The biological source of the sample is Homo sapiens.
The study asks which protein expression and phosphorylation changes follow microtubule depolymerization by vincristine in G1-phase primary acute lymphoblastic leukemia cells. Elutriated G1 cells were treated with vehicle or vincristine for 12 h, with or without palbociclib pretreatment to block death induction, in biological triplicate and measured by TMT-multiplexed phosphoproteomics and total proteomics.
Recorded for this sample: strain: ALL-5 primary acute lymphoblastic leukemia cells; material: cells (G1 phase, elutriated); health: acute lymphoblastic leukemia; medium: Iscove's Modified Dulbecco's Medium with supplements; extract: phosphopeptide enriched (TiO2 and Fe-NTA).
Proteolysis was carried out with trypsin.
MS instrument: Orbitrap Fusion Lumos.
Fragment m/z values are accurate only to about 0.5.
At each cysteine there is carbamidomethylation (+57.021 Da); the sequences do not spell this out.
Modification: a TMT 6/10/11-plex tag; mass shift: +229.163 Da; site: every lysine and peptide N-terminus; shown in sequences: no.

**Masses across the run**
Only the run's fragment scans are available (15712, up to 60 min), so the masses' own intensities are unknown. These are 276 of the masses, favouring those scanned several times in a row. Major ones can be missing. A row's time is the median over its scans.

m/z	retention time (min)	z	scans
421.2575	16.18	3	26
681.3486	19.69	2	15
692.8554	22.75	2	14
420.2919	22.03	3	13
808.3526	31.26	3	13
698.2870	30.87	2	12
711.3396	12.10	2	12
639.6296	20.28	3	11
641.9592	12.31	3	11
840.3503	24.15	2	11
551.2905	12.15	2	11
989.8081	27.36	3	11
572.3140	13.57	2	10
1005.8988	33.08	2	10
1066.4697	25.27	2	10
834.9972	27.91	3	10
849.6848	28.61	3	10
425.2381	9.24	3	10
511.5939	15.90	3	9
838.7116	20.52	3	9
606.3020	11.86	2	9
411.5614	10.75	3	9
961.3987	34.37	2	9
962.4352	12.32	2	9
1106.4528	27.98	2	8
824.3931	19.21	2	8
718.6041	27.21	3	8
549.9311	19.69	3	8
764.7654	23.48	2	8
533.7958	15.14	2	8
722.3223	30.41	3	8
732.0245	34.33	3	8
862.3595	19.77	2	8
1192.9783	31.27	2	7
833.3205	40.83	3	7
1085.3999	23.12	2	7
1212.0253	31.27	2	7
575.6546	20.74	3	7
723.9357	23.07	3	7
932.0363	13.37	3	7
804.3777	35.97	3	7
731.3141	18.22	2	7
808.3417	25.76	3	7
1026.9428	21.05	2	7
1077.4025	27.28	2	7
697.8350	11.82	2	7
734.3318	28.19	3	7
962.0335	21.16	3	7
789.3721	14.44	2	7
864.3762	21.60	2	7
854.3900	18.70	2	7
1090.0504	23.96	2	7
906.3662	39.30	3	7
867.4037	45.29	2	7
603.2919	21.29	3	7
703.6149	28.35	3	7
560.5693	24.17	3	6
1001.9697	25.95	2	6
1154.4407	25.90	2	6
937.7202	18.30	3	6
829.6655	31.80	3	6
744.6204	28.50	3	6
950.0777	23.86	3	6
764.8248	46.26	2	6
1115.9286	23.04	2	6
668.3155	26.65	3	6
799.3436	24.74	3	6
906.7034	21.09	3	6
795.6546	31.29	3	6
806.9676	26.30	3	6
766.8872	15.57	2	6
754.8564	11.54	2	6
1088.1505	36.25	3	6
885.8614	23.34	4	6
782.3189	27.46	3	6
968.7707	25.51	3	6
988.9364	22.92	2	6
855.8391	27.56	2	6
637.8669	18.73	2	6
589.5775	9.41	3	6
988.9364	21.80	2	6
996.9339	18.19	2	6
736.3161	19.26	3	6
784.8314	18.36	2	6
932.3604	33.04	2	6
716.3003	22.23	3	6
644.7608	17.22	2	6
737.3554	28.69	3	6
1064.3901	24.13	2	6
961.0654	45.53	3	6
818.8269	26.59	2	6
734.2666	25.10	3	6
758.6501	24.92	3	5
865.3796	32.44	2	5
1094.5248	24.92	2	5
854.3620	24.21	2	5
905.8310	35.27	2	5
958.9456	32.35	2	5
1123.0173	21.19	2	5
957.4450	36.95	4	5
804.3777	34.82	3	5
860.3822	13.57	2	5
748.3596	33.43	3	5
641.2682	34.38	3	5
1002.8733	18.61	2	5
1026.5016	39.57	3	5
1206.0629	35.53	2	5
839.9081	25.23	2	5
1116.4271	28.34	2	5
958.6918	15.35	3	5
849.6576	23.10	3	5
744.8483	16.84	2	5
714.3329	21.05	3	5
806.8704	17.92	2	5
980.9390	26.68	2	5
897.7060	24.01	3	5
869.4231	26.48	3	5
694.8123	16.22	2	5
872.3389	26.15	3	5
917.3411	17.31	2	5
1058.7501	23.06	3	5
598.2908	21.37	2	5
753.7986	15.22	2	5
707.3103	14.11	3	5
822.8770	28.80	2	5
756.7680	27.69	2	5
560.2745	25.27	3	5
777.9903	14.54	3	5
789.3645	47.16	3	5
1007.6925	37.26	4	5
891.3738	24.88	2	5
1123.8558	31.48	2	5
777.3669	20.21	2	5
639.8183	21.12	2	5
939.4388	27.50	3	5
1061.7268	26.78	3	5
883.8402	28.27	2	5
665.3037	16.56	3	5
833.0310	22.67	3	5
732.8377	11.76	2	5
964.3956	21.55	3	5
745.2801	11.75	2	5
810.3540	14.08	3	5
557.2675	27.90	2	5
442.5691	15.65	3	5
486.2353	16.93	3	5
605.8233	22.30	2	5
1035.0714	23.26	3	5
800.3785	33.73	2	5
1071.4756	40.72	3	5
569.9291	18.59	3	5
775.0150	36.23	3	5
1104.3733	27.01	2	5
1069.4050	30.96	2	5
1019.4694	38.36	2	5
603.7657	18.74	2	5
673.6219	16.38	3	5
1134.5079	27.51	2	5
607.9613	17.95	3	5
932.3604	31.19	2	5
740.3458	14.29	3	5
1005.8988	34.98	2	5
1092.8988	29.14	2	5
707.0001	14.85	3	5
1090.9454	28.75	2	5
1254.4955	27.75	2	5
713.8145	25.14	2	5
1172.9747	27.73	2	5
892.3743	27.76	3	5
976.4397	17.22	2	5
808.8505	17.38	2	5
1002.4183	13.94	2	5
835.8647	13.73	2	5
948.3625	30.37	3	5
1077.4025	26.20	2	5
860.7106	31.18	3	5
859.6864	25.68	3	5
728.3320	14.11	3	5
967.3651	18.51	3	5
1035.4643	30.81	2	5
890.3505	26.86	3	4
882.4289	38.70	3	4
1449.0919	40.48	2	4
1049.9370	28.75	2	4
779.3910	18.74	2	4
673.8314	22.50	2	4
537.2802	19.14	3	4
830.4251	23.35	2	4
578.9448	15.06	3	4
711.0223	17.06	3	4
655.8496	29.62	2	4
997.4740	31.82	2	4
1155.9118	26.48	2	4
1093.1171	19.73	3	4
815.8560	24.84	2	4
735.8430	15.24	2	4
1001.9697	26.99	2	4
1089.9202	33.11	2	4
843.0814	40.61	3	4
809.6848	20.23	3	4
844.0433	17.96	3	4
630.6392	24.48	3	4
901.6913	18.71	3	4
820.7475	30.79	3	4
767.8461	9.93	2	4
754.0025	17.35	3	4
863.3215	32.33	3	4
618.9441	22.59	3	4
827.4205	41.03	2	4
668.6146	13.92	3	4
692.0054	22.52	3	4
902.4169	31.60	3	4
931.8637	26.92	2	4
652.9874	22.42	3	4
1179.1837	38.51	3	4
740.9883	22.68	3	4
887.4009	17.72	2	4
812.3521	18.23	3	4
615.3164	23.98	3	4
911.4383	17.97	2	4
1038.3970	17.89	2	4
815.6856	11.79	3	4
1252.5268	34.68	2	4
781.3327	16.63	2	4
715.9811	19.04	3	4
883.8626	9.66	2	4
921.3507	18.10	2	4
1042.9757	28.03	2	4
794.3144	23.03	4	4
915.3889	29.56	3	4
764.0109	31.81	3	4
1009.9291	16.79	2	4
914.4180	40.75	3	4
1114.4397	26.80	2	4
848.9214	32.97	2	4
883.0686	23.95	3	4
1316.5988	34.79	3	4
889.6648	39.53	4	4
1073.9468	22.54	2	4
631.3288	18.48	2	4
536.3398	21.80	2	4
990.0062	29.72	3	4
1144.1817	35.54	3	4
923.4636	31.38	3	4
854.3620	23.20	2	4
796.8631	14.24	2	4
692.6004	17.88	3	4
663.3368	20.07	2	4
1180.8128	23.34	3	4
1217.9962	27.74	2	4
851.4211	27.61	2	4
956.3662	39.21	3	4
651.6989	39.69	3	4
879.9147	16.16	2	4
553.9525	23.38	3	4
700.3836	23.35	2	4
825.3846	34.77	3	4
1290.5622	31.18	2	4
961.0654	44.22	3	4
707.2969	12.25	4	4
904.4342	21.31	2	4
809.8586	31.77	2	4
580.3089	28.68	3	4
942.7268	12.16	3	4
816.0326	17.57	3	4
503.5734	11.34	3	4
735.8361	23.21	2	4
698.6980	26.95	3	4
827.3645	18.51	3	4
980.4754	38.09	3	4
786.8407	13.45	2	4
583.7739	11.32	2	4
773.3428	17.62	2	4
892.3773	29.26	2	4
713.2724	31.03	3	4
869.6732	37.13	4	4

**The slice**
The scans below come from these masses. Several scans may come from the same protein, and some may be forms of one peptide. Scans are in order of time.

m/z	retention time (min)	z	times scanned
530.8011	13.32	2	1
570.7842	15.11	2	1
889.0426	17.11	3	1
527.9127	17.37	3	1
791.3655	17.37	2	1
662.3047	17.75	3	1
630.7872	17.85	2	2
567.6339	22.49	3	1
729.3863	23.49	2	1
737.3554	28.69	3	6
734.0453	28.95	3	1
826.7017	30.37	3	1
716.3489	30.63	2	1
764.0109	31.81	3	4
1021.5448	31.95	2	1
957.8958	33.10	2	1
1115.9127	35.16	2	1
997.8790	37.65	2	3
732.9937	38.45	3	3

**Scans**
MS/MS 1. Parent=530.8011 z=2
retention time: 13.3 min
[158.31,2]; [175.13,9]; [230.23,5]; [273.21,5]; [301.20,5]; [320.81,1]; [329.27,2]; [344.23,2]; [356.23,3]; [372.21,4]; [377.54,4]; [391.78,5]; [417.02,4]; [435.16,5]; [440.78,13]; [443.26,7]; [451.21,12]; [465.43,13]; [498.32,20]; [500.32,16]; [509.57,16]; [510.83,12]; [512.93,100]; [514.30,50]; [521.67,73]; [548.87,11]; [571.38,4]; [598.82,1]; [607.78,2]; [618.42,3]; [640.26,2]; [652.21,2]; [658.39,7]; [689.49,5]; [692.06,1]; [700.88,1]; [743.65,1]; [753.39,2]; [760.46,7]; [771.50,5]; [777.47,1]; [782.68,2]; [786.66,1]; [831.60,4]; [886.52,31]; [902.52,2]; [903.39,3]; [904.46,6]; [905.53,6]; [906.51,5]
What it could be:
#1 AAAAGSLDR (confidence 99%)
Peak annotations: 175.13 = y1 +R | 618.42 = y6 | 689.49 = y7 +A | 760.46 = y8 +A | 301.20 = b1 +A | 372.21 = b2 +A | 443.26 = b3 +A | 514.30 = b4 +A | 571.38 = b5 +G | 658.39 = b6 +S | 771.50 = b7 +L | 886.52 = b8 +D | 344.23 = a2 | 521.67 = p-H2O++

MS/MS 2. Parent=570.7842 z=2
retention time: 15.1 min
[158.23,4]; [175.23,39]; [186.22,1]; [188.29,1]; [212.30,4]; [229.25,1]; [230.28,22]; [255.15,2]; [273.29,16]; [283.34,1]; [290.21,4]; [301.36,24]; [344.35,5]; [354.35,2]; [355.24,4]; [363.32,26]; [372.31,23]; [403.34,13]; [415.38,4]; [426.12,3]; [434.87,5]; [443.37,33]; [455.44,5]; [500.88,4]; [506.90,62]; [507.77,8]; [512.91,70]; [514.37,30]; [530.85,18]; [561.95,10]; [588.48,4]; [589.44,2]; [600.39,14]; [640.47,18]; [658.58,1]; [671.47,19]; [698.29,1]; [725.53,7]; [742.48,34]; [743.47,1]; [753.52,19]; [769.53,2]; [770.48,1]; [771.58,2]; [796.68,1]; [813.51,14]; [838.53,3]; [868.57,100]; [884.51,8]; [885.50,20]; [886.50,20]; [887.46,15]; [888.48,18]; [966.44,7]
Compared with scan 1, this peptide measures about 79.97 Da heavier. Recurring here: scan 1's b1, b2, b3, b4 and y1. Moved by the same mass: scan 1's b8 to 966.44.
What it could be:
#1 AAAAGS[Phospho]LDR (confidence 99%)
Peak annotations: 175.23 = y1 +R | 290.21 = y2 +D | 403.34 = y3 +L | 301.36 = b1 +A | 372.31 = b2 +A | 443.37 = b3 +A | 514.37 = b4 +A | 966.44 = b8 | 158.23 = y1-NH3 | 600.39 = y6-H3PO4 | 671.47 = y7-H3PO4 | 742.48 = y8-H3PO4 | 354.35 = b2-H2O | 640.47 = b6-H3PO4 | 753.52 = b7-H3PO4 | 868.57 = b8-H3PO4 | 273.29 = a1 | 344.35 = a2 | 415.38 = a3 | 561.95 = p-H2O++ | 743.47 = y8-H3PO4 isotope

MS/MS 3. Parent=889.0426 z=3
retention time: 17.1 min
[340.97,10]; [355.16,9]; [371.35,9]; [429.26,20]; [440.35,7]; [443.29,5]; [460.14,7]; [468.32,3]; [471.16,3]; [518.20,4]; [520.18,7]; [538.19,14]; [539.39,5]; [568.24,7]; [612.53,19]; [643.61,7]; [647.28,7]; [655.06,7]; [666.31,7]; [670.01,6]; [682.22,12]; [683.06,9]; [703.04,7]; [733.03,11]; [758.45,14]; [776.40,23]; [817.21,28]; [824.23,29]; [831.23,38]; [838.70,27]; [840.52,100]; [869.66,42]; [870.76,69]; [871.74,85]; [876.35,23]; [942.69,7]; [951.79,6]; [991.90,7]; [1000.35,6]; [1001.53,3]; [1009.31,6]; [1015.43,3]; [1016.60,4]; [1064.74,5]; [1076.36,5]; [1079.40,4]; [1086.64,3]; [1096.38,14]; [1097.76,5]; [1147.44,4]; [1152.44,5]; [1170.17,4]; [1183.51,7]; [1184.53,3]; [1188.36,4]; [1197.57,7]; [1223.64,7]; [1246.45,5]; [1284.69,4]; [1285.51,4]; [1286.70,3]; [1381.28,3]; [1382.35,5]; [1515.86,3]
What it could be:
#1 M[Oxidation]GSDGESDQASATSSDEVQS[Phospho]PVR (confidence 90%)
Peak annotations: 371.35 = y3 +PVR | 538.19 = y4 +S[Phospho] | 666.31 = y5 +Q | 1009.31 = y8 +DEV | 1096.38 = y9 +S | 1183.51 = y10 +S | 1284.69 = y11 +T | 1015.43 = y19++ | 1152.44 = b9 | 1223.64 = b10 +A | 612.53 = b10++ | 440.35 = y4-H3PO4 | 520.18 = y4-H2O | 568.24 = y5-H3PO4 | 876.35 = y7-H2O | 1079.40 = y9-NH3 | 682.22 = b12-H2O++ | 733.03 = b13-H2O++ | 776.40 = b14-H2O++ | 1147.44 = b21-H3PO4++ | 1184.53 = y10 isotope | 1285.51 = y11 isotope

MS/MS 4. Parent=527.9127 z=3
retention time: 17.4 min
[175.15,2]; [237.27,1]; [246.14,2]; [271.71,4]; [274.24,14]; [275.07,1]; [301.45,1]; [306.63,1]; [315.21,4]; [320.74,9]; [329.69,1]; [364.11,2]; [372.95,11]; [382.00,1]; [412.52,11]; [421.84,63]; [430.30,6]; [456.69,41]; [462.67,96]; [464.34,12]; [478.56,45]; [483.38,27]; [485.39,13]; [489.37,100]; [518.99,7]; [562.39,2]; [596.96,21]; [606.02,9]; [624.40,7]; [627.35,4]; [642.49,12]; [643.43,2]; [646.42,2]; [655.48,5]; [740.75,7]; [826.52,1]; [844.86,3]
What it could be:
#1 S[Phospho]RSSDIVSS[Phospho]VR (confidence 25%)
#2 S[Phospho]RSSDIVS[Phospho]SVR (confidence 25%)
#3 SRS[Phospho]SDIVS[Phospho]SVR (confidence 20%)
#4 SRS[Phospho]SDIVSS[Phospho]VR (confidence 20%)
These differ only in where the modification sits.
Peak annotations, taking the likeliest candidate: 175.15 = y1 +R | 274.24 = y2 +V | 627.35 = y5 +VSS[Phospho] | 320.74 = b3++ +S[Phospho]RS | 421.84 = b5++ +SD | 478.56 = b6++ +I | 430.30 = y4-H3PO4 | 642.49 = y6-H3PO4 | 271.71 = b3-H3PO4++ | 315.21 = b4-H3PO4++ | 372.95 = b5-H3PO4++ | 518.99 = b7-H2O++ | 606.02 = b9-H3PO4++ | 655.48 = b10-H3PO4++ | 643.43 = y6-H3PO4 isotope

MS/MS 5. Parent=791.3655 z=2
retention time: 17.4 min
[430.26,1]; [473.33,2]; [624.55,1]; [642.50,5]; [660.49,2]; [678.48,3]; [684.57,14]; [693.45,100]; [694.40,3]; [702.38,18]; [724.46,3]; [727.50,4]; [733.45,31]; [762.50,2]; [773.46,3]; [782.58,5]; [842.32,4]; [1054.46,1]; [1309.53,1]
What it could be:
#1 SRS[Phospho]SDIVSS[Phospho]VR (confidence 25%)
#2 SRS[Phospho]SDIVS[Phospho]SVR (confidence 20%)
#3 SRSS[Phospho]DIVSS[Phospho]VR (confidence 15%)
#4 SRSS[Phospho]DIVS[Phospho]SVR (confidence 15%)
These differ only in where the modification sits.
Peak annotations, taking the likeliest candidate: 473.33 = b2 +SR | 727.50 = b4 +S[Phospho]S | 842.32 = b5 +D | 1054.46 = b7 +IV | 430.26 = y4-H3PO4 | 642.50 = y6-H3PO4 | 1309.53 = b10-H3PO4 | 782.58 = p-H2O++

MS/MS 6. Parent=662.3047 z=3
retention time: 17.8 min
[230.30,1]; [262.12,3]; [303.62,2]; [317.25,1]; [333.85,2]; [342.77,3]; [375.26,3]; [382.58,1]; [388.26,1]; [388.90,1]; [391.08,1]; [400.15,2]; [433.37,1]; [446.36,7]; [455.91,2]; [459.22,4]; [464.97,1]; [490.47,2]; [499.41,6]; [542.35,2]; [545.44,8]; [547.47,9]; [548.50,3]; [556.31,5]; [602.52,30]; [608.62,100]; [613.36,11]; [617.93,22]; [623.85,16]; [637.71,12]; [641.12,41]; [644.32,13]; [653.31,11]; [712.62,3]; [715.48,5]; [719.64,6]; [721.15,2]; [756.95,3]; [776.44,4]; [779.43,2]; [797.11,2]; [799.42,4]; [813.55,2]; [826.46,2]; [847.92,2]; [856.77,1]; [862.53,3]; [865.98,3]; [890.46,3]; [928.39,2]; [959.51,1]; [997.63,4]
What it could be:
#1 SAAM[Oxidation]LGNS[Phospho]EDHTALSR (confidence 99%)
Peak annotations: 262.12 = y2 +SR | 375.26 = y3 +L | 446.36 = y4 +A | 547.47 = y5 +T | 342.77 = y6++ +H | 459.22 = b3 +SAA | 776.44 = b6 +M[Oxidation]LG | 890.46 = b7 +N | 997.63 = y9-H3PO4 | 499.41 = y9-H3PO4++ | 556.31 = y10-H3PO4++ | 641.12 = y12-H3PO4++ | 959.51 = b8-H3PO4 | 602.52 = b10-H3PO4++ | 756.95 = b13-H3PO4++ | 813.55 = b14-H3PO4++

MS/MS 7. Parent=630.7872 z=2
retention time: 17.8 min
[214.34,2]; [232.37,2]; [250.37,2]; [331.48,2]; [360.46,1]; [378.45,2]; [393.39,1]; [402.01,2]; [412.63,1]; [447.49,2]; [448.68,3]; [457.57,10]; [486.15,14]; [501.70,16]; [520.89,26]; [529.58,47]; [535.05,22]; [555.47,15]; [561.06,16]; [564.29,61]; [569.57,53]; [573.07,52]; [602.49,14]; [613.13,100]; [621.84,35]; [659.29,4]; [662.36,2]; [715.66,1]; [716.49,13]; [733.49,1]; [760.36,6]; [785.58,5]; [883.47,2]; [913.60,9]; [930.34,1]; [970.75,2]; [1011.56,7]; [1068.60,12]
What it could be:
#1 TGLTNS[Phospho]QGSS (confidence 98%)
Peak annotations: 659.29 = y6 | 760.36 = y7 +T | 602.49 = b4 | 716.49 = b5 +N | 883.47 = b6 +S[Phospho] | 1011.56 = b7 +Q | 1068.60 = b8 +G | 662.36 = y7-H3PO4 | 785.58 = b6-H3PO4 | 913.60 = b7-H3PO4 | 970.75 = b8-H3PO4 | 621.84 = p-H2O++

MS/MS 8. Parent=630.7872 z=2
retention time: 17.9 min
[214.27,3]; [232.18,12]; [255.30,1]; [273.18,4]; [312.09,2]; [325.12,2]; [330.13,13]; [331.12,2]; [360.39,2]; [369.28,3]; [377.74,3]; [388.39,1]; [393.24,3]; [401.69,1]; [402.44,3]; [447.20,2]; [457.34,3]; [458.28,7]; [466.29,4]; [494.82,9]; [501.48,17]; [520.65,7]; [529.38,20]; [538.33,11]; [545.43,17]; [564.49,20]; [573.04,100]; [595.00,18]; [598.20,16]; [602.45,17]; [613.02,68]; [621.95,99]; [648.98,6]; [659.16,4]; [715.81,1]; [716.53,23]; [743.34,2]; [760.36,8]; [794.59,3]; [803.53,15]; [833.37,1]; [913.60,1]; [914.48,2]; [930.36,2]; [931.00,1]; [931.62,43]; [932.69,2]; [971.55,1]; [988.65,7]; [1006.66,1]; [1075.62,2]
Same precursor as scan 7 and at about the same time. A modification may sit on another residue here, which would move the fragments between the two sites. Recurring here: scan 7's b4, b5, y6 and y7.
What it could be:
#1 TGLTNSQGSS[Phospho] (confidence 98%)
Peak annotations: 273.18 = y2 +SS[Phospho] | 330.13 = y3 +G | 458.28 = y4 +Q | 545.43 = y5 +S | 659.16 = y6 +N | 760.36 = y7 +T | 388.39 = b2 +TG | 501.48 = b3 +L | 602.45 = b4 +T | 716.53 = b5 +N | 803.53 = b6 +S | 931.62 = b7 +Q | 988.65 = b8 +G | 1075.62 = b9 +S | 232.18 = y3-H3PO4 | 312.09 = y3-H2O | 447.20 = y5-H3PO4 | 913.60 = b7-H2O | 621.95 = p-H2O++ | 932.69 = b7 isotope

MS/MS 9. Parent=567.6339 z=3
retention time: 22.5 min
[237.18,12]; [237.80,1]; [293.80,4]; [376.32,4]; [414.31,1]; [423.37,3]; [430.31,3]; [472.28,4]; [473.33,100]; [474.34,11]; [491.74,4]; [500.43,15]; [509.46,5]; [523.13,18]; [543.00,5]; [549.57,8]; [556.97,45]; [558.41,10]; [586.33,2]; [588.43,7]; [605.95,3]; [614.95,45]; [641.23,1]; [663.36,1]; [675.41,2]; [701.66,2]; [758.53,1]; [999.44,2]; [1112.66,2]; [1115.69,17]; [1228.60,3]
What it could be:
#1 TVSASS[Phospho]TGDLPK (confidence 80%)
#2 TVSAS[Phospho]STGDLPK (confidence 10%)
#3 TVSASST[Phospho]GDLPK (confidence 5%)
These differ only in where the modification sits.
Peak annotations, taking the likeliest candidate: 376.32 = y1 +K | 473.33 = y2 +P | 237.18 = y2++ | 586.33 = y3 +L | 293.80 = y3++ | 758.53 = y5 +GD | 556.97 = y8++ +SS[Phospho]T | 588.43 = b4 | 675.41 = b5 +S | 472.28 = b7++ +S[Phospho]T | 1115.69 = b9 +GD | 558.41 = b9++ | 1228.60 = b10 +L | 614.95 = b10++ | 423.37 = b7-H3PO4++ | 491.74 = b8-H2O++ | 509.46 = b9-H3PO4++ | 605.95 = b10-H2O++ | 500.43 = b8++ or b3-NH3 | 474.34 = y2 isotope

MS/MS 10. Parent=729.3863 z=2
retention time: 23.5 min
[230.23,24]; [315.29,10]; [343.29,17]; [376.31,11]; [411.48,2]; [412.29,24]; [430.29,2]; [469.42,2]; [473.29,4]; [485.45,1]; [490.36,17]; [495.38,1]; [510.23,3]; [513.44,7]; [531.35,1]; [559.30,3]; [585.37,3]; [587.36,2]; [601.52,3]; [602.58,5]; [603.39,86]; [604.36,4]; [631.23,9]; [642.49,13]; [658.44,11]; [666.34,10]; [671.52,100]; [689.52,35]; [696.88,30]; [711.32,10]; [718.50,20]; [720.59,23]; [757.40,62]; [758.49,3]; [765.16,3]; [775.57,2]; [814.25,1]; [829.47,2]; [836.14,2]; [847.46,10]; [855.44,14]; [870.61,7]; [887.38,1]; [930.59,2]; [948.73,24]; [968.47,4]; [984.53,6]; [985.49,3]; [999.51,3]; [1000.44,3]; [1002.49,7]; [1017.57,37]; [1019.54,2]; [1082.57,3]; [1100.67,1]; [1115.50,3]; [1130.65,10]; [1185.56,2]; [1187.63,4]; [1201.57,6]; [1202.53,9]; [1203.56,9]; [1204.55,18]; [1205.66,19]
What it could be:
#1 IS[Phospho]TEDINK (confidence 90%)
#2 IST[Phospho]EDINK (confidence 10%)
These differ only in where the modification sits.
Peak annotations, taking the likeliest candidate: 376.31 = y1 +K | 490.36 = y2 +N | 603.39 = y3 +I | 718.50 = y4 +D | 847.46 = y5 +E | 948.73 = y6 +T | 1115.50 = y7 +S[Phospho] | 343.29 = b1 +I | 510.23 = b2 +S[Phospho] | 855.44 = b5 +TED | 968.47 = b6 +I | 1082.57 = b7 +N | 473.29 = y2-NH3 | 585.37 = y3-H2O | 829.47 = y5-H2O | 930.59 = y6-H2O | 1017.57 = y7-H3PO4 | 412.29 = b2-H3PO4 | 513.44 = b3-H3PO4 | 642.49 = b4-H3PO4 | 757.40 = b5-H3PO4 | 870.61 = b6-H3PO4 | 984.53 = b7-H3PO4 | 315.29 = a1 | 720.59 = p-H2O++ | 604.36 = y3 isotope | 758.49 = b5-H3PO4 isotope | 985.49 = b7-H3PO4 isotope

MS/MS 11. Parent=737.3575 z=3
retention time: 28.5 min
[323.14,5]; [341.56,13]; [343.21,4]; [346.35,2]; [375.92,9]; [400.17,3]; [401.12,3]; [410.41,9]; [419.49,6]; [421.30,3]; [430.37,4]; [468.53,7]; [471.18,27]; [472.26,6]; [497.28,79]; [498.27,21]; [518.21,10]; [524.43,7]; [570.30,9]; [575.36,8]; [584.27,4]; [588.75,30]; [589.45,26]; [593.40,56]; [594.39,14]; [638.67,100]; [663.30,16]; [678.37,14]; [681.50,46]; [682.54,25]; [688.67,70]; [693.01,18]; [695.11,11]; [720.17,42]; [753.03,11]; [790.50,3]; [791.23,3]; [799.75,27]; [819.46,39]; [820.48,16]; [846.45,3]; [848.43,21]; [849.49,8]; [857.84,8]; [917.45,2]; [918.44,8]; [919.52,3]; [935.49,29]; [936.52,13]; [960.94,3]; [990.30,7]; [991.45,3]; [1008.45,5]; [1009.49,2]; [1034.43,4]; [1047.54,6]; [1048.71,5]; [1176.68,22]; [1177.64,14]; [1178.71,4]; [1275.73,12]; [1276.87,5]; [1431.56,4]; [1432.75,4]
What it could be:
#1 ISYIPDEEVSS[Phospho]PSPPQR (confidence 95%)
#2 ISYIPDEEVSSPS[Phospho]PPQR (confidence 5%)
These differ only in where the modification sits.
Peak annotations, taking the likeliest candidate: 400.17 = y3 +PQR | 497.28 = y4 +P | 584.27 = y5 +S | 681.50 = y6 +P | 341.56 = y6++ | 848.43 = y7 +S[Phospho] | 935.49 = y8 +S | 1034.43 = y9 +V | 518.21 = y9++ | 753.03 = y13++ | 343.21 = b1 +I | 430.37 = b2 +S | 593.40 = b3 +Y | 1047.54 = b7 | 1176.68 = b8 +E | 588.75 = b8++ | 1275.73 = b9 +V | 638.67 = b9++ | 375.92 = y7-H3PO4++ | 917.45 = y8-H2O | 419.49 = y8-H3PO4++ | 575.36 = b3-H2O | 498.27 = y4 isotope | 594.39 = b3 isotope | 682.54 = y6 isotope | 849.49 = y7 isotope | 1048.71 = b7 isotope | 1177.64 = b8 isotope | 1276.87 = b9 isotope

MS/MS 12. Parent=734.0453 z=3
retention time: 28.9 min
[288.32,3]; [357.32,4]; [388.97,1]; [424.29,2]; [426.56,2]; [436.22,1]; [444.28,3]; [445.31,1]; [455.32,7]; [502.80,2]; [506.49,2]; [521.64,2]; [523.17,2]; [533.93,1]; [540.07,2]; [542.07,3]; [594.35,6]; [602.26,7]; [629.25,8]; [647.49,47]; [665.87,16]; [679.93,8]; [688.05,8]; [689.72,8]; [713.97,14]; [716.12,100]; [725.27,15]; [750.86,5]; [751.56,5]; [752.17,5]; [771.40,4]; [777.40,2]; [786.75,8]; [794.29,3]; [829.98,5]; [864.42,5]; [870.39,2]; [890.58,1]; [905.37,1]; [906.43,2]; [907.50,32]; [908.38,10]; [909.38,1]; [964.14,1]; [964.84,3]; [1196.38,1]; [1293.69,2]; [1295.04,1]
What it could be:
#1 IYSNSLPPSAAVAASSS[Phospho]LR (confidence 60%)
#2 IYSNSLPPSAAVAASS[Phospho]SLR (confidence 35%)
These differ only in where the modification sits.
Peak annotations, taking the likeliest candidate: 288.32 = y2 +LR | 455.32 = y3 +S[Phospho] | 629.25 = y5 +SS | 771.40 = y7 +AA | 1293.69 = y13 | 647.49 = y13++ | 794.29 = b5 | 907.50 = b6 +L | 665.87 = b11++ | 750.86 = b13++ +VA | 786.75 = b14++ +A | 829.98 = b15++ +S | 357.32 = y3-H3PO4 | 444.28 = y4-H3PO4 | 602.26 = y6-H3PO4 | 864.42 = b16-H2O++ | 964.84 = b18-H3PO4++ | 445.31 = y4-H3PO4 isotope | 908.38 = b6 isotope

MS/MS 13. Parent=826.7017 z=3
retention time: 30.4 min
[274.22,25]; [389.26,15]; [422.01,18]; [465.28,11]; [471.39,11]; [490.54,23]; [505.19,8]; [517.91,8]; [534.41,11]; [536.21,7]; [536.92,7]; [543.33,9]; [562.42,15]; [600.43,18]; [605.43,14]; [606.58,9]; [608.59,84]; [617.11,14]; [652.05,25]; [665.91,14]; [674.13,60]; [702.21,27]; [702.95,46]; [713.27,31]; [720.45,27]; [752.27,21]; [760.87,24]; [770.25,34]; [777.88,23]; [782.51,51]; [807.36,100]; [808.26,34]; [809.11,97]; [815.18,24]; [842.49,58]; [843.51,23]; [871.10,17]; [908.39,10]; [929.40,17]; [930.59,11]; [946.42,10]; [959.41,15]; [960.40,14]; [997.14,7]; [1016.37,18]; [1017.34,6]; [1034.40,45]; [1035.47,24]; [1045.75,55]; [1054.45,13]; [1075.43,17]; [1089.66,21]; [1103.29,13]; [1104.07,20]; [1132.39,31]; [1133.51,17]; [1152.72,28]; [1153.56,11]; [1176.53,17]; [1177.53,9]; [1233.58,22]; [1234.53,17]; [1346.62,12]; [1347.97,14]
What it could be:
#1 LQELESCSGLGS[Phospho]TSDDTDVR (confidence 90%)
#2 LQELESCSGLGST[Phospho]SDDTDVR (confidence 5%)
These differ only in where the modification sits.
Peak annotations, taking the likeliest candidate: 274.22 = y2 +VR | 389.26 = y3 +D | 605.43 = y5 +DT | 720.45 = y6 +D | 807.36 = y7 +S | 908.39 = y8 +T | 1075.43 = y9 +S[Phospho] | 1132.39 = y10 +G | 652.05 = y12++ +GL | 471.39 = b2 +LQ | 600.43 = b3 +E | 842.49 = b5 +LE | 1089.66 = b7 +SC | 1176.53 = b8 +S | 1233.58 = b9 +G | 1346.62 = b10 +L | 674.13 = b10++ | 1045.75 = b17++ | 1152.72 = b19++ +DV | 1034.40 = y10-H3PO4 | 517.91 = y10-H3PO4++ | 871.10 = b14-H2O++ | 946.42 = b16-H3PO4++ | 1054.45 = b18-H3PO4++ | 702.21 = b11++ or y6-H2O | 1103.29 = b18++ or b19-H3PO4++ | 808.26 = y7 isotope | 843.51 = b5 isotope | 1035.47 = y10-H3PO4 isotope | 1133.51 = y10 isotope | 1177.53 = b8 isotope | 1234.53 = b9 isotope

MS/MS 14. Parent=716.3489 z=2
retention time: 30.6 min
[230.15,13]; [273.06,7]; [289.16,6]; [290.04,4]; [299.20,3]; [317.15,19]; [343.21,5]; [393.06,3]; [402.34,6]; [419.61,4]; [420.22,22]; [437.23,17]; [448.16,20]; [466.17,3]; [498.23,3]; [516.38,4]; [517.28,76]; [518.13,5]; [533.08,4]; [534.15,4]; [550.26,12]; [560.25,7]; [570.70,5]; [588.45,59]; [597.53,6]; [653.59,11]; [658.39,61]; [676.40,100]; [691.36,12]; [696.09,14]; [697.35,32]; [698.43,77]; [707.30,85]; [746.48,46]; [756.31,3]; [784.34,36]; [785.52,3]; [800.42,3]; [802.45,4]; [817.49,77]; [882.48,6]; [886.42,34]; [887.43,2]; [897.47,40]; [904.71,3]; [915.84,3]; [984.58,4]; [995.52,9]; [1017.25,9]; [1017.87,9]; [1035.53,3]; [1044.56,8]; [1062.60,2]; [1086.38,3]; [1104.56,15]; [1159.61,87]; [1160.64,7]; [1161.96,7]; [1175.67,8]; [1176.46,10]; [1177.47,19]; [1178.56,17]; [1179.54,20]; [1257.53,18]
What it could be:
#1 SMS[Phospho]APVIFDR (confidence 95%)
Peak annotations: 437.23 = y3 +FDR | 550.26 = y4 +I | 746.48 = y6 +PV | 817.49 = y7 +A | 317.15 = b1 +S | 448.16 = b2 +M | 882.48 = b6 | 995.52 = b7 +I | 1257.53 = b9 +FD | 273.06 = y2-NH3 | 800.42 = y7-NH3 | 886.42 = y8-H3PO4 | 517.28 = b3-H3PO4 | 784.34 = b6-H3PO4 | 897.47 = b7-H3PO4 | 1044.56 = b8-H3PO4 | 1159.61 = b9-H3PO4 | 289.16 = a1 | 420.22 = a2 | 707.30 = p-H2O++ | 518.13 = b3-H3PO4 isotope | 785.52 = b6-H3PO4 isotope | 887.43 = y8-H3PO4 isotope | 1160.64 = b9-H3PO4 isotope

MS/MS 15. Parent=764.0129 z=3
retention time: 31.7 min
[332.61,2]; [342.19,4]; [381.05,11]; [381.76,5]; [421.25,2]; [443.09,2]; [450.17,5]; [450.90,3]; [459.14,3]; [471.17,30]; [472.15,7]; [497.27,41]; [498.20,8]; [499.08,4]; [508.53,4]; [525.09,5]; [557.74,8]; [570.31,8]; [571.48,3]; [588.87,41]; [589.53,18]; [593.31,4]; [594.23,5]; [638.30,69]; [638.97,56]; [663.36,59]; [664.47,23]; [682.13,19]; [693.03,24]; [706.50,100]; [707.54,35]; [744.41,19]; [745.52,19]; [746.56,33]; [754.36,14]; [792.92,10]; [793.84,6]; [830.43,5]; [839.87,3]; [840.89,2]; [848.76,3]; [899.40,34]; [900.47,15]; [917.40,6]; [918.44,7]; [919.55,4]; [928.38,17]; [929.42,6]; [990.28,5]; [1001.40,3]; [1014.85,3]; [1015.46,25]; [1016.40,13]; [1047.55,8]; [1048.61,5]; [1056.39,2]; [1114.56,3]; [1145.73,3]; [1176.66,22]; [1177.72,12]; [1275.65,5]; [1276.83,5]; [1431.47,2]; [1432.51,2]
Against scan 11, this peptide measures about 79.97 Da heavier. Recurring here: that scan's b3, b7, b8, b8++, b9, b9++ and y4. Moved by the same mass, divided by the ion's charge: scan 11's y7 to 928.38, y8 to 1015.46, y9 to 1114.56, y9++ to 557.74, y13++ to 792.92.
What it could be:
#1 ISYIPDEEVSS[Phospho]PS[Phospho]PPQR (confidence 98%)
Peak annotations: 497.27 = y4 | 928.38 = y7 +S[Phospho]PS[Phospho] | 1015.46 = y8 +S | 1114.56 = y9 +V | 557.74 = y9++ | 792.92 = y13++ | 593.31 = b3 +ISY | 706.50 = b4 +I | 918.44 = b6 +PD | 1047.55 = b7 +E | 1176.66 = b8 +E | 588.87 = b8++ | 1275.65 = b9 +V | 638.30 = b9++ | 682.13 = b10++ +S | 663.36 = y6-H3PO4 | 830.43 = y7-H3PO4 | 917.40 = y8-H3PO4 | 744.41 = y12++ or y6-NH3 | 498.20 = y4 isotope | 707.54 = b4 isotope | 919.55 = b6 isotope | 929.42 = y7 isotope | 1016.40 = y8 isotope | 1048.61 = b7 isotope | 1177.72 = b8 isotope

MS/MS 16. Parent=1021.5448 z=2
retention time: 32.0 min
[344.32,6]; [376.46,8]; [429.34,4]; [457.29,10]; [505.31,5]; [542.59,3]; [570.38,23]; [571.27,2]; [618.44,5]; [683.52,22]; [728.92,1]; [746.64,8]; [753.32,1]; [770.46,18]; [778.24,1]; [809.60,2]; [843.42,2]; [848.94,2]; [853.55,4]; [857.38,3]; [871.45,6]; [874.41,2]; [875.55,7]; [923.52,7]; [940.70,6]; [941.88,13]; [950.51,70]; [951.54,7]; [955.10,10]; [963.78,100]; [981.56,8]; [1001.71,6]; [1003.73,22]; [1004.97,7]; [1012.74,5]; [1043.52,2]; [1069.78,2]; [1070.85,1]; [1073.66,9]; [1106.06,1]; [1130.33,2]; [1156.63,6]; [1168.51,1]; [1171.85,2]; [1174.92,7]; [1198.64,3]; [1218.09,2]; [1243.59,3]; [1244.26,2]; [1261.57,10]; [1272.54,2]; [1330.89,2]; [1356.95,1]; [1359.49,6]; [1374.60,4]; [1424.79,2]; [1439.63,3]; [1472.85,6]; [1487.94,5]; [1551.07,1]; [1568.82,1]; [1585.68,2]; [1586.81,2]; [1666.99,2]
What it could be:
#1 NLLLSTS[Phospho]EEQIEK (confidence 95%)
Peak annotations: 376.46 = y1 +K | 505.31 = y2 +E | 618.44 = y3 +I | 746.64 = y4 +Q | 875.55 = y5 +E | 1359.49 = y9 | 1472.85 = y10 +L | 1585.68 = y11 +L | 344.32 = b1 +N | 457.29 = b2 +L | 570.38 = b3 +L | 683.52 = b4 +L | 770.46 = b5 +S | 871.45 = b6 +T | 1424.79 = b10 | 1666.99 = b12 +IE | 1073.66 = y7-H3PO4 | 1261.57 = y9-H3PO4 | 1374.60 = y10-H3PO4 | 1487.94 = y11-H3PO4 | 853.55 = b6-H2O | 940.70 = b7-H3PO4 | 1069.78 = b8-H3PO4 | 1198.64 = b9-H3PO4 | 429.34 = a2 | 542.59 = a3 | 1012.74 = p-H2O++ | 571.27 = b3 isotope | 1070.85 = b8-H3PO4 isotope | 1586.81 = y11 isotope

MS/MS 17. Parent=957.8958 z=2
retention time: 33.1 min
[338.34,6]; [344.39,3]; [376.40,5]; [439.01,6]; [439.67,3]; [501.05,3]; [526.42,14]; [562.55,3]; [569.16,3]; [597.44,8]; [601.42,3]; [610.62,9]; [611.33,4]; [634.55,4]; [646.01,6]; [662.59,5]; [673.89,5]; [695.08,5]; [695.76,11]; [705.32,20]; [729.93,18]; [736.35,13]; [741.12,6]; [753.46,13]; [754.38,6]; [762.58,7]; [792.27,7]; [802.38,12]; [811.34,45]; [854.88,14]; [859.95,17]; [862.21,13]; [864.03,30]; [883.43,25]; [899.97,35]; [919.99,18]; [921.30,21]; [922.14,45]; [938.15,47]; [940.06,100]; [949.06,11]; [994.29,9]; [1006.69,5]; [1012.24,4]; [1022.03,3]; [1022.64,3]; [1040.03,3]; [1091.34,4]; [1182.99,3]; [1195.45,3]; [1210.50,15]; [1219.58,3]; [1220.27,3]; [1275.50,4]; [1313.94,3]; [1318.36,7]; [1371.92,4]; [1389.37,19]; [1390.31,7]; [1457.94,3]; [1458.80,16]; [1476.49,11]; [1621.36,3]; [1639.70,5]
What it could be:
#1 DSSWSETS[Phospho]EASYSGL (confidence 85%)
#2 DSSWSET[Phospho]SEASYSGL (confidence 10%)
These differ only in where the modification sits.
Peak annotations, taking the likeliest candidate: 439.01 = y4 | 526.42 = y5 +S | 597.44 = y6 +A | 994.29 = y9 +TS[Phospho]E | 1210.50 = y11 +SE | 705.32 = b4 | 792.27 = b5 +S | 921.30 = b6 +E | 1022.64 = b7 +T | 1318.36 = b9 +S[Phospho]E | 1389.37 = b10 +A | 1476.49 = b11 +S | 1639.70 = b12 +Y | 501.05 = b3-H2O | 1091.34 = b8-H3PO4 | 949.06 = p-H2O++ | 1390.31 = b10 isotope

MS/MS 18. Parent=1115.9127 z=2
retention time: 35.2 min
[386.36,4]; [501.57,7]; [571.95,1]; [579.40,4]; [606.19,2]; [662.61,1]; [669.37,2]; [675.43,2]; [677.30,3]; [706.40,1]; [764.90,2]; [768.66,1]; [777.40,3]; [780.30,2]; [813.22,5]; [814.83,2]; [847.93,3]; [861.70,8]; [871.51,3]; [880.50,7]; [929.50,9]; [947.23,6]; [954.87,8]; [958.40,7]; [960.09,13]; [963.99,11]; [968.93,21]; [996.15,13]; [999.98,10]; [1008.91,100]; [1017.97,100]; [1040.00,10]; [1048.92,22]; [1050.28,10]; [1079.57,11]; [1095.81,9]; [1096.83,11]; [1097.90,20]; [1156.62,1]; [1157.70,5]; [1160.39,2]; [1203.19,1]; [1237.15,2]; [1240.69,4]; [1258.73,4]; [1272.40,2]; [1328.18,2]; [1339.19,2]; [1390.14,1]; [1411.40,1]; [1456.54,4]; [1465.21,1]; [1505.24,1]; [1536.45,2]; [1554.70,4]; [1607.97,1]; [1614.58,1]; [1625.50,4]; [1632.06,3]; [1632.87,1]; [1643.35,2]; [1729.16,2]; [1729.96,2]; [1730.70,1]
What it could be:
#1 RDSSWS[Phospho]ETS[Phospho]EAS[Phospho]YSGL (confidence 40%)
#2 RDSSWS[Phospho]ETS[Phospho]EASY[Phospho]SGL (confidence 20%)
#3 RDSSWS[Phospho]ETS[Phospho]EASYS[Phospho]GL (confidence 15%)
#4 RDSSWS[Phospho]ET[Phospho]SEAS[Phospho]YSGL (confidence 10%)
These differ only in where the modification sits.
Peak annotations, taking the likeliest candidate: 606.19 = y5 | 677.30 = y6 +A | 386.36 = b1 +R | 501.57 = b2 +D | 861.70 = b5 +SSW | 1157.70 = b7 +S[Phospho]E | 1258.73 = b8 +T | 1554.70 = b10 +S[Phospho]E | 579.40 = y6-H3PO4 | 1240.69 = b8-H2O | 847.93 = b12-H3PO4++ | 929.50 = b13-H3PO4++

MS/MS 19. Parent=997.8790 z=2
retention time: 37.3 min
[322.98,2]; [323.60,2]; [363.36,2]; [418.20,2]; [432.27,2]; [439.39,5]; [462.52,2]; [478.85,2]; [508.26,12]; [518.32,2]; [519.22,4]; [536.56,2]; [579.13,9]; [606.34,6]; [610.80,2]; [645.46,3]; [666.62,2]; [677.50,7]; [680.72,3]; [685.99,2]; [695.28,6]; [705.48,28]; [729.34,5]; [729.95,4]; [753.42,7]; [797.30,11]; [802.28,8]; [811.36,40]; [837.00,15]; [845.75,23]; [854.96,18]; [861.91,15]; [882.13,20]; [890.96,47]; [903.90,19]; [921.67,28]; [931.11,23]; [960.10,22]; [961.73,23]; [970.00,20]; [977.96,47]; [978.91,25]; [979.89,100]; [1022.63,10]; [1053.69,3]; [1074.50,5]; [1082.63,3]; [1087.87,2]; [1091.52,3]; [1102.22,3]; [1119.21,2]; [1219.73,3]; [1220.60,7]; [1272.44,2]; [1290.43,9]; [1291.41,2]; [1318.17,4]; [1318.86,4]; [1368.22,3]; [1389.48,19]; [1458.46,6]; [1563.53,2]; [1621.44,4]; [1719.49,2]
Relative to scan 17, the neutral mass is about 79.97 Da heavier. Shared peaks include that scan's b4, b6, b7, b10 and y4. Moved by the same mass: scan 17's y5 to 606.34, y9 to 1074.50, y11 to 1290.43.
What it could be:
#1 DSSWSETS[Phospho]EAS[Phospho]YSGL (confidence 80%)
#2 DSSWSET[Phospho]SEAS[Phospho]YSGL (confidence 15%)
These differ only in where the modification sits.
Peak annotations, taking the likeliest candidate: 439.39 = y4 | 606.34 = y5 +S[Phospho] | 1074.50 = y9 | 1290.43 = y11 +SE | 1563.53 = y13 +SW | 432.27 = b2 +DS | 519.22 = b3 +S | 705.48 = b4 +W | 921.67 = b6 +SE | 1022.63 = b7 +T | 1318.86 = b9 +S[Phospho]E | 1389.48 = b10 +A | 508.26 = y5-H3PO4 | 1272.44 = y11-H2O | 1091.52 = b8-H3PO4 | 1220.60 = b9-H3PO4 | 811.36 = b12-H3PO4++ | 1291.41 = y11 isotope

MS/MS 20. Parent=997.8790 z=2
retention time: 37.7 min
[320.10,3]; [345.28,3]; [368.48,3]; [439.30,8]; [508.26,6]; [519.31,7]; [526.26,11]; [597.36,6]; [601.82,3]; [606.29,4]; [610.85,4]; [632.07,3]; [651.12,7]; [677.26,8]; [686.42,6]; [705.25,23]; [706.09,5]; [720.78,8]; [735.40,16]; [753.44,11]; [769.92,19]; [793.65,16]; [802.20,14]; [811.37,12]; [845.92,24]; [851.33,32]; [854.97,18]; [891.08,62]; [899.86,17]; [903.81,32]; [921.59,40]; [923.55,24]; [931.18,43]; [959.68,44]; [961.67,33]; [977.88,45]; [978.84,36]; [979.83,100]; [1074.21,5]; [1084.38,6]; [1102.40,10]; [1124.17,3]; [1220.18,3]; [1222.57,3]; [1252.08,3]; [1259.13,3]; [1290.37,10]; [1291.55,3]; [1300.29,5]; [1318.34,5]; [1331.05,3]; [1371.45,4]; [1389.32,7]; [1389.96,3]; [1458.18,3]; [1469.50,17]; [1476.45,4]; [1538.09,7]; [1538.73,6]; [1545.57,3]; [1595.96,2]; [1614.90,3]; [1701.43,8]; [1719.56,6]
What it could be:
#1 DSSWS[Phospho]ETS[Phospho]EASYSGL (confidence 40%)
#2 DSSWSET[Phospho]S[Phospho]EASYSGL (confidence 30%)
#3 DSSWS[Phospho]ET[Phospho]SEASYSGL (confidence 5%)
These differ only in where the modification sits.
Peak annotations, taking the likeliest candidate: 439.30 = y4 | 526.26 = y5 +S | 597.36 = y6 +A | 1290.37 = y11 | 1476.45 = y12 +W | 345.28 = b1 +D | 519.31 = b3 +SS | 705.25 = b4 +W | 1102.40 = b7 +S[Phospho]ET | 1469.50 = b10 +S[Phospho]EA | 1719.56 = b12 +SY | 508.26 = y5-H2O | 1545.57 = y13-H2O | 1084.38 = b7-H2O | 1371.45 = b10-H3PO4 | 1701.43 = b12-H2O | 677.26 = a4 | 706.09 = b4 isotope | 1291.55 = y11 isotope

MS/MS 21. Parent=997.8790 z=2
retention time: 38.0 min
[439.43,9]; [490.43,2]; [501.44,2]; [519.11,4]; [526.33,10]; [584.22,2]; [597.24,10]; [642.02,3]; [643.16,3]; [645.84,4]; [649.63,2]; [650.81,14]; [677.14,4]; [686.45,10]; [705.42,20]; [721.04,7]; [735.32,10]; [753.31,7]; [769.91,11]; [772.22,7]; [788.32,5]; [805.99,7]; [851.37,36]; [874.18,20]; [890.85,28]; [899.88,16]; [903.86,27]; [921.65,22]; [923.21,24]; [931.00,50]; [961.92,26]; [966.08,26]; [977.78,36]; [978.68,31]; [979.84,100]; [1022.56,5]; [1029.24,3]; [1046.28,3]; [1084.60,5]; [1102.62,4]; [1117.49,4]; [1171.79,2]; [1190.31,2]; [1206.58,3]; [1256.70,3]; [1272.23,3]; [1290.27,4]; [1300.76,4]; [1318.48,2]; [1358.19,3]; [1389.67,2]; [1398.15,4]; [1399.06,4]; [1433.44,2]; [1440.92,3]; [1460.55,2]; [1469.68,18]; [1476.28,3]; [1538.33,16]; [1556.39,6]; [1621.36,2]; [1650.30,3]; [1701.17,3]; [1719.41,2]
What it could be:
#1 DSSWS[Phospho]ETS[Phospho]EASYSGL (confidence 45%)
#2 DSSWSET[Phospho]S[Phospho]EASYSGL (confidence 40%)
#3 DSSWS[Phospho]ET[Phospho]SEASYSGL (confidence 10%)
These differ only in where the modification sits.
Peak annotations, taking the likeliest candidate: 439.43 = y4 | 526.33 = y5 +S | 597.24 = y6 +A | 705.42 = b4 | 1102.62 = b7 +S[Phospho]ET | 1469.68 = b10 +S[Phospho]EA | 501.44 = b3-H2O | 1084.60 = b7-H2O | 1300.76 = b9-H3PO4

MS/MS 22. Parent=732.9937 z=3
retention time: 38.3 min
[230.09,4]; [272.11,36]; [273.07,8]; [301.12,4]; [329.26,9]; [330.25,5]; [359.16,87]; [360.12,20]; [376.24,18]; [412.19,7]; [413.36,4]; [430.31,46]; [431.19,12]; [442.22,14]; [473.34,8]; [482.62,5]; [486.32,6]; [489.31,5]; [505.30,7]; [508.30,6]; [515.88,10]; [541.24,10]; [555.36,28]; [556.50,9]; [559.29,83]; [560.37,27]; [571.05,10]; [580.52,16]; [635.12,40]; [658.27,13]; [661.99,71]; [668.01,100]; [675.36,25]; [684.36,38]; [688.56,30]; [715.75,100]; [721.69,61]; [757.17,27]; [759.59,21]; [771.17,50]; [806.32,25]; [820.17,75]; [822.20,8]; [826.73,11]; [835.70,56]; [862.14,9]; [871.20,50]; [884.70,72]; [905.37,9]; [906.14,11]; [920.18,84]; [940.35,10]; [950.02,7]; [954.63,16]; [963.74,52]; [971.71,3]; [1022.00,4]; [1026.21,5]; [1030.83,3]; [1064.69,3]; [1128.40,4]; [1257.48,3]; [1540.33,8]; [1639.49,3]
What it could be:
#1 VLLGFS[Phospho]SDES[Phospho]DVEASPR (confidence 65%)
#2 VLLGFSS[Phospho]DES[Phospho]DVEASPR (confidence 35%)
These differ only in where the modification sits.
Peak annotations, taking the likeliest candidate: 272.11 = y2 +PR | 359.16 = y3 +S | 430.31 = y4 +A | 559.29 = y5 +E | 658.27 = y6 +V | 940.35 = y8 +S[Phospho]D | 822.20 = y14++ | 329.26 = b1 +V | 442.22 = b2 +L | 555.36 = b3 +L | 759.59 = b5 +GF | 1128.40 = b8 +S[Phospho]SD | 1257.48 = b9 +E | 820.17 = b12++ +S[Phospho]DV | 884.70 = b13++ +E | 920.18 = b14++ +A | 963.74 = b15++ +S | 412.19 = y4-H2O | 541.24 = y5-H2O | 486.32 = y9-H3PO4++ | 515.88 = b8-H3PO4++ | 580.52 = b9-H3PO4++ | 721.69 = b11-H3PO4++ | 771.17 = b12-H3PO4++ | 835.70 = b13-H3PO4++ | 871.20 = b14-H3PO4++ | 954.63 = b15-H2O++ | 301.12 = a1 | 360.12 = y3 isotope | 431.19 = y4 isotope | 556.50 = b3 isotope | 560.37 = y5 isotope

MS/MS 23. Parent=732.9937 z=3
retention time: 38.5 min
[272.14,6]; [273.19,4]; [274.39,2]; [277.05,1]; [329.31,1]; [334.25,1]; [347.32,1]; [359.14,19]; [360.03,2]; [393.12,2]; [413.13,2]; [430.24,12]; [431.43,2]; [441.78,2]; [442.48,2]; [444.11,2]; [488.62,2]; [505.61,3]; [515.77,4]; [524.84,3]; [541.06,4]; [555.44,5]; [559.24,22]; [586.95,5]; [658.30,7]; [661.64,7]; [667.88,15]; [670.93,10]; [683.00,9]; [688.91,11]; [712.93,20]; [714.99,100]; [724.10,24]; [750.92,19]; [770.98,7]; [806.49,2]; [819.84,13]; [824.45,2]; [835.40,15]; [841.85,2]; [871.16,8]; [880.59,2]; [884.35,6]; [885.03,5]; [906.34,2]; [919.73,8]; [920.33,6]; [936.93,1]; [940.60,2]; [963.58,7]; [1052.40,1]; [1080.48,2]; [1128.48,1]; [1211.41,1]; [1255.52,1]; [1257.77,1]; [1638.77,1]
What it could be:
#1 VLLGFS[Phospho]SDES[Phospho]DVEASPR (confidence 65%)
#2 VLLGFSS[Phospho]DES[Phospho]DVEASPR (confidence 35%)
These differ only in where the modification sits.
Peak annotations, taking the likeliest candidate: 272.14 = y2 +PR | 359.14 = y3 +S | 430.24 = y4 +A | 559.24 = y5 +E | 658.30 = y6 +V | 555.44 = b3 +VLL | 1128.48 = b8 | 712.93 = b10++ +ES[Phospho] | 819.84 = b12++ +DV | 884.35 = b13++ +E | 919.73 = b14++ +A | 413.13 = y4-NH3 | 670.93 = y12-H3PO4++ | 515.77 = b8-H3PO4++ | 770.98 = b12-H3PO4++ | 835.40 = b13-H3PO4++ | 871.16 = b14-H3PO4++ | 360.03 = y3 isotope | 431.43 = y4 isotope

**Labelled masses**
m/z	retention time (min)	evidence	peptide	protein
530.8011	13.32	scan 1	AAAAGSLDR	LEMD3
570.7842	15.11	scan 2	AAAAGS[Phospho]LDR	LEMD3
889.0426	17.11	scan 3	M[Oxidation]GSDGESDQASATSSDEVQS[Phospho]PVR	CDK16
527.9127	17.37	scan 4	S[Phospho]RSSDIVSS[Phospho]VR (site uncertain)	GAPVD1
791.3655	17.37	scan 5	SRS[Phospho]SDIVSS[Phospho]VR (only a guess)	GAPVD1, if the peptide is right
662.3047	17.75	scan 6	SAAM[Oxidation]LGNS[Phospho]EDHTALSR	SNX2
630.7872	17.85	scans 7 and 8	TGLTNS[Phospho]QGSS	LEMD3
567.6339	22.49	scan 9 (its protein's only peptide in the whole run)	TVSASS[Phospho]TGDLPK (site uncertain)	SRPK2 (rests on one peptide)
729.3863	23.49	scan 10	IS[Phospho]TEDINK (site uncertain)	CDK16
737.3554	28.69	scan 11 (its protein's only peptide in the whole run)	ISYIPDEEVSS[Phospho]PSPPQR (site uncertain)	IGF2BP2 (rests on one peptide)
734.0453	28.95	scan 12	IYSNSLPPSAAVAASSS[Phospho]LR (site uncertain)	LEMD3
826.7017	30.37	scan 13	LQELESCSGLGS[Phospho]TSDDTDVR (site uncertain)	GAPVD1
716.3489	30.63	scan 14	SMS[Phospho]APVIFDR	SNX2
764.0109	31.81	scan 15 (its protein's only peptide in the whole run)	ISYIPDEEVSS[Phospho]PS[Phospho]PPQR	IGF2BP2 (rests on one peptide)
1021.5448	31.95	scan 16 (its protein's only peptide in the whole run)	NLLLSTS[Phospho]EEQIEK	IFNAR1 (rests on one peptide)
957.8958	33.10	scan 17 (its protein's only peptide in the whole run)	DSSWSETS[Phospho]EASYSGL (site uncertain)	CXCR3 (rests on one peptide)
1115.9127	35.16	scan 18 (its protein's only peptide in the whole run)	RDSSWS[Phospho]ETS[Phospho]EAS[Phospho]YSGL (site uncertain)	CXCR3 (rests on one peptide)
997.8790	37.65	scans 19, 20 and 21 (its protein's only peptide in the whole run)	DSSWSETS[Phospho]EAS[Phospho]YSGL (site uncertain)	CXCR3 (rests on one peptide)
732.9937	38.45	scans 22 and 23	VLLGFS[Phospho]SDES[Phospho]DVEASPR (site uncertain)	LEMD3

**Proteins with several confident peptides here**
- Scans 1, 2, 7, 8, 12, 22 and 23: 4 peptides of Inner nuclear membrane protein Man1 (LEMD3, Q9Y2U8). These scans cover residues 135-151, 322-330, 405-423 and 902-911 of its 911 residues.
- Scans 3 and 10: 2 peptides of Cyclin-dependent kinase 16 (CDK16, Q00536). These scans cover residues 76-98 and 109-116 of its 496 residues.
- Scans 4 and 13: 2 peptides of GTPase-activating protein and VPS9 domain-containing protein 1 (GAPVD1, Q14C86). These scans cover residues 735-754 and 900-910 of its 1478 residues. Scan 5 may belong here too.
- Scans 6 and 14: 2 peptides of Sorting nexin-2 (SNX2, O60749). These scans cover residues 117-126 and 347-362 of its 519 residues.
- Scans 17, 18, 19 and 21: 2 peptides of C-X-C chemokine receptor type 3 (CXCR3, P49682). These scans cover residues 353-368 of its 368 residues. Scan 20 may belong here too.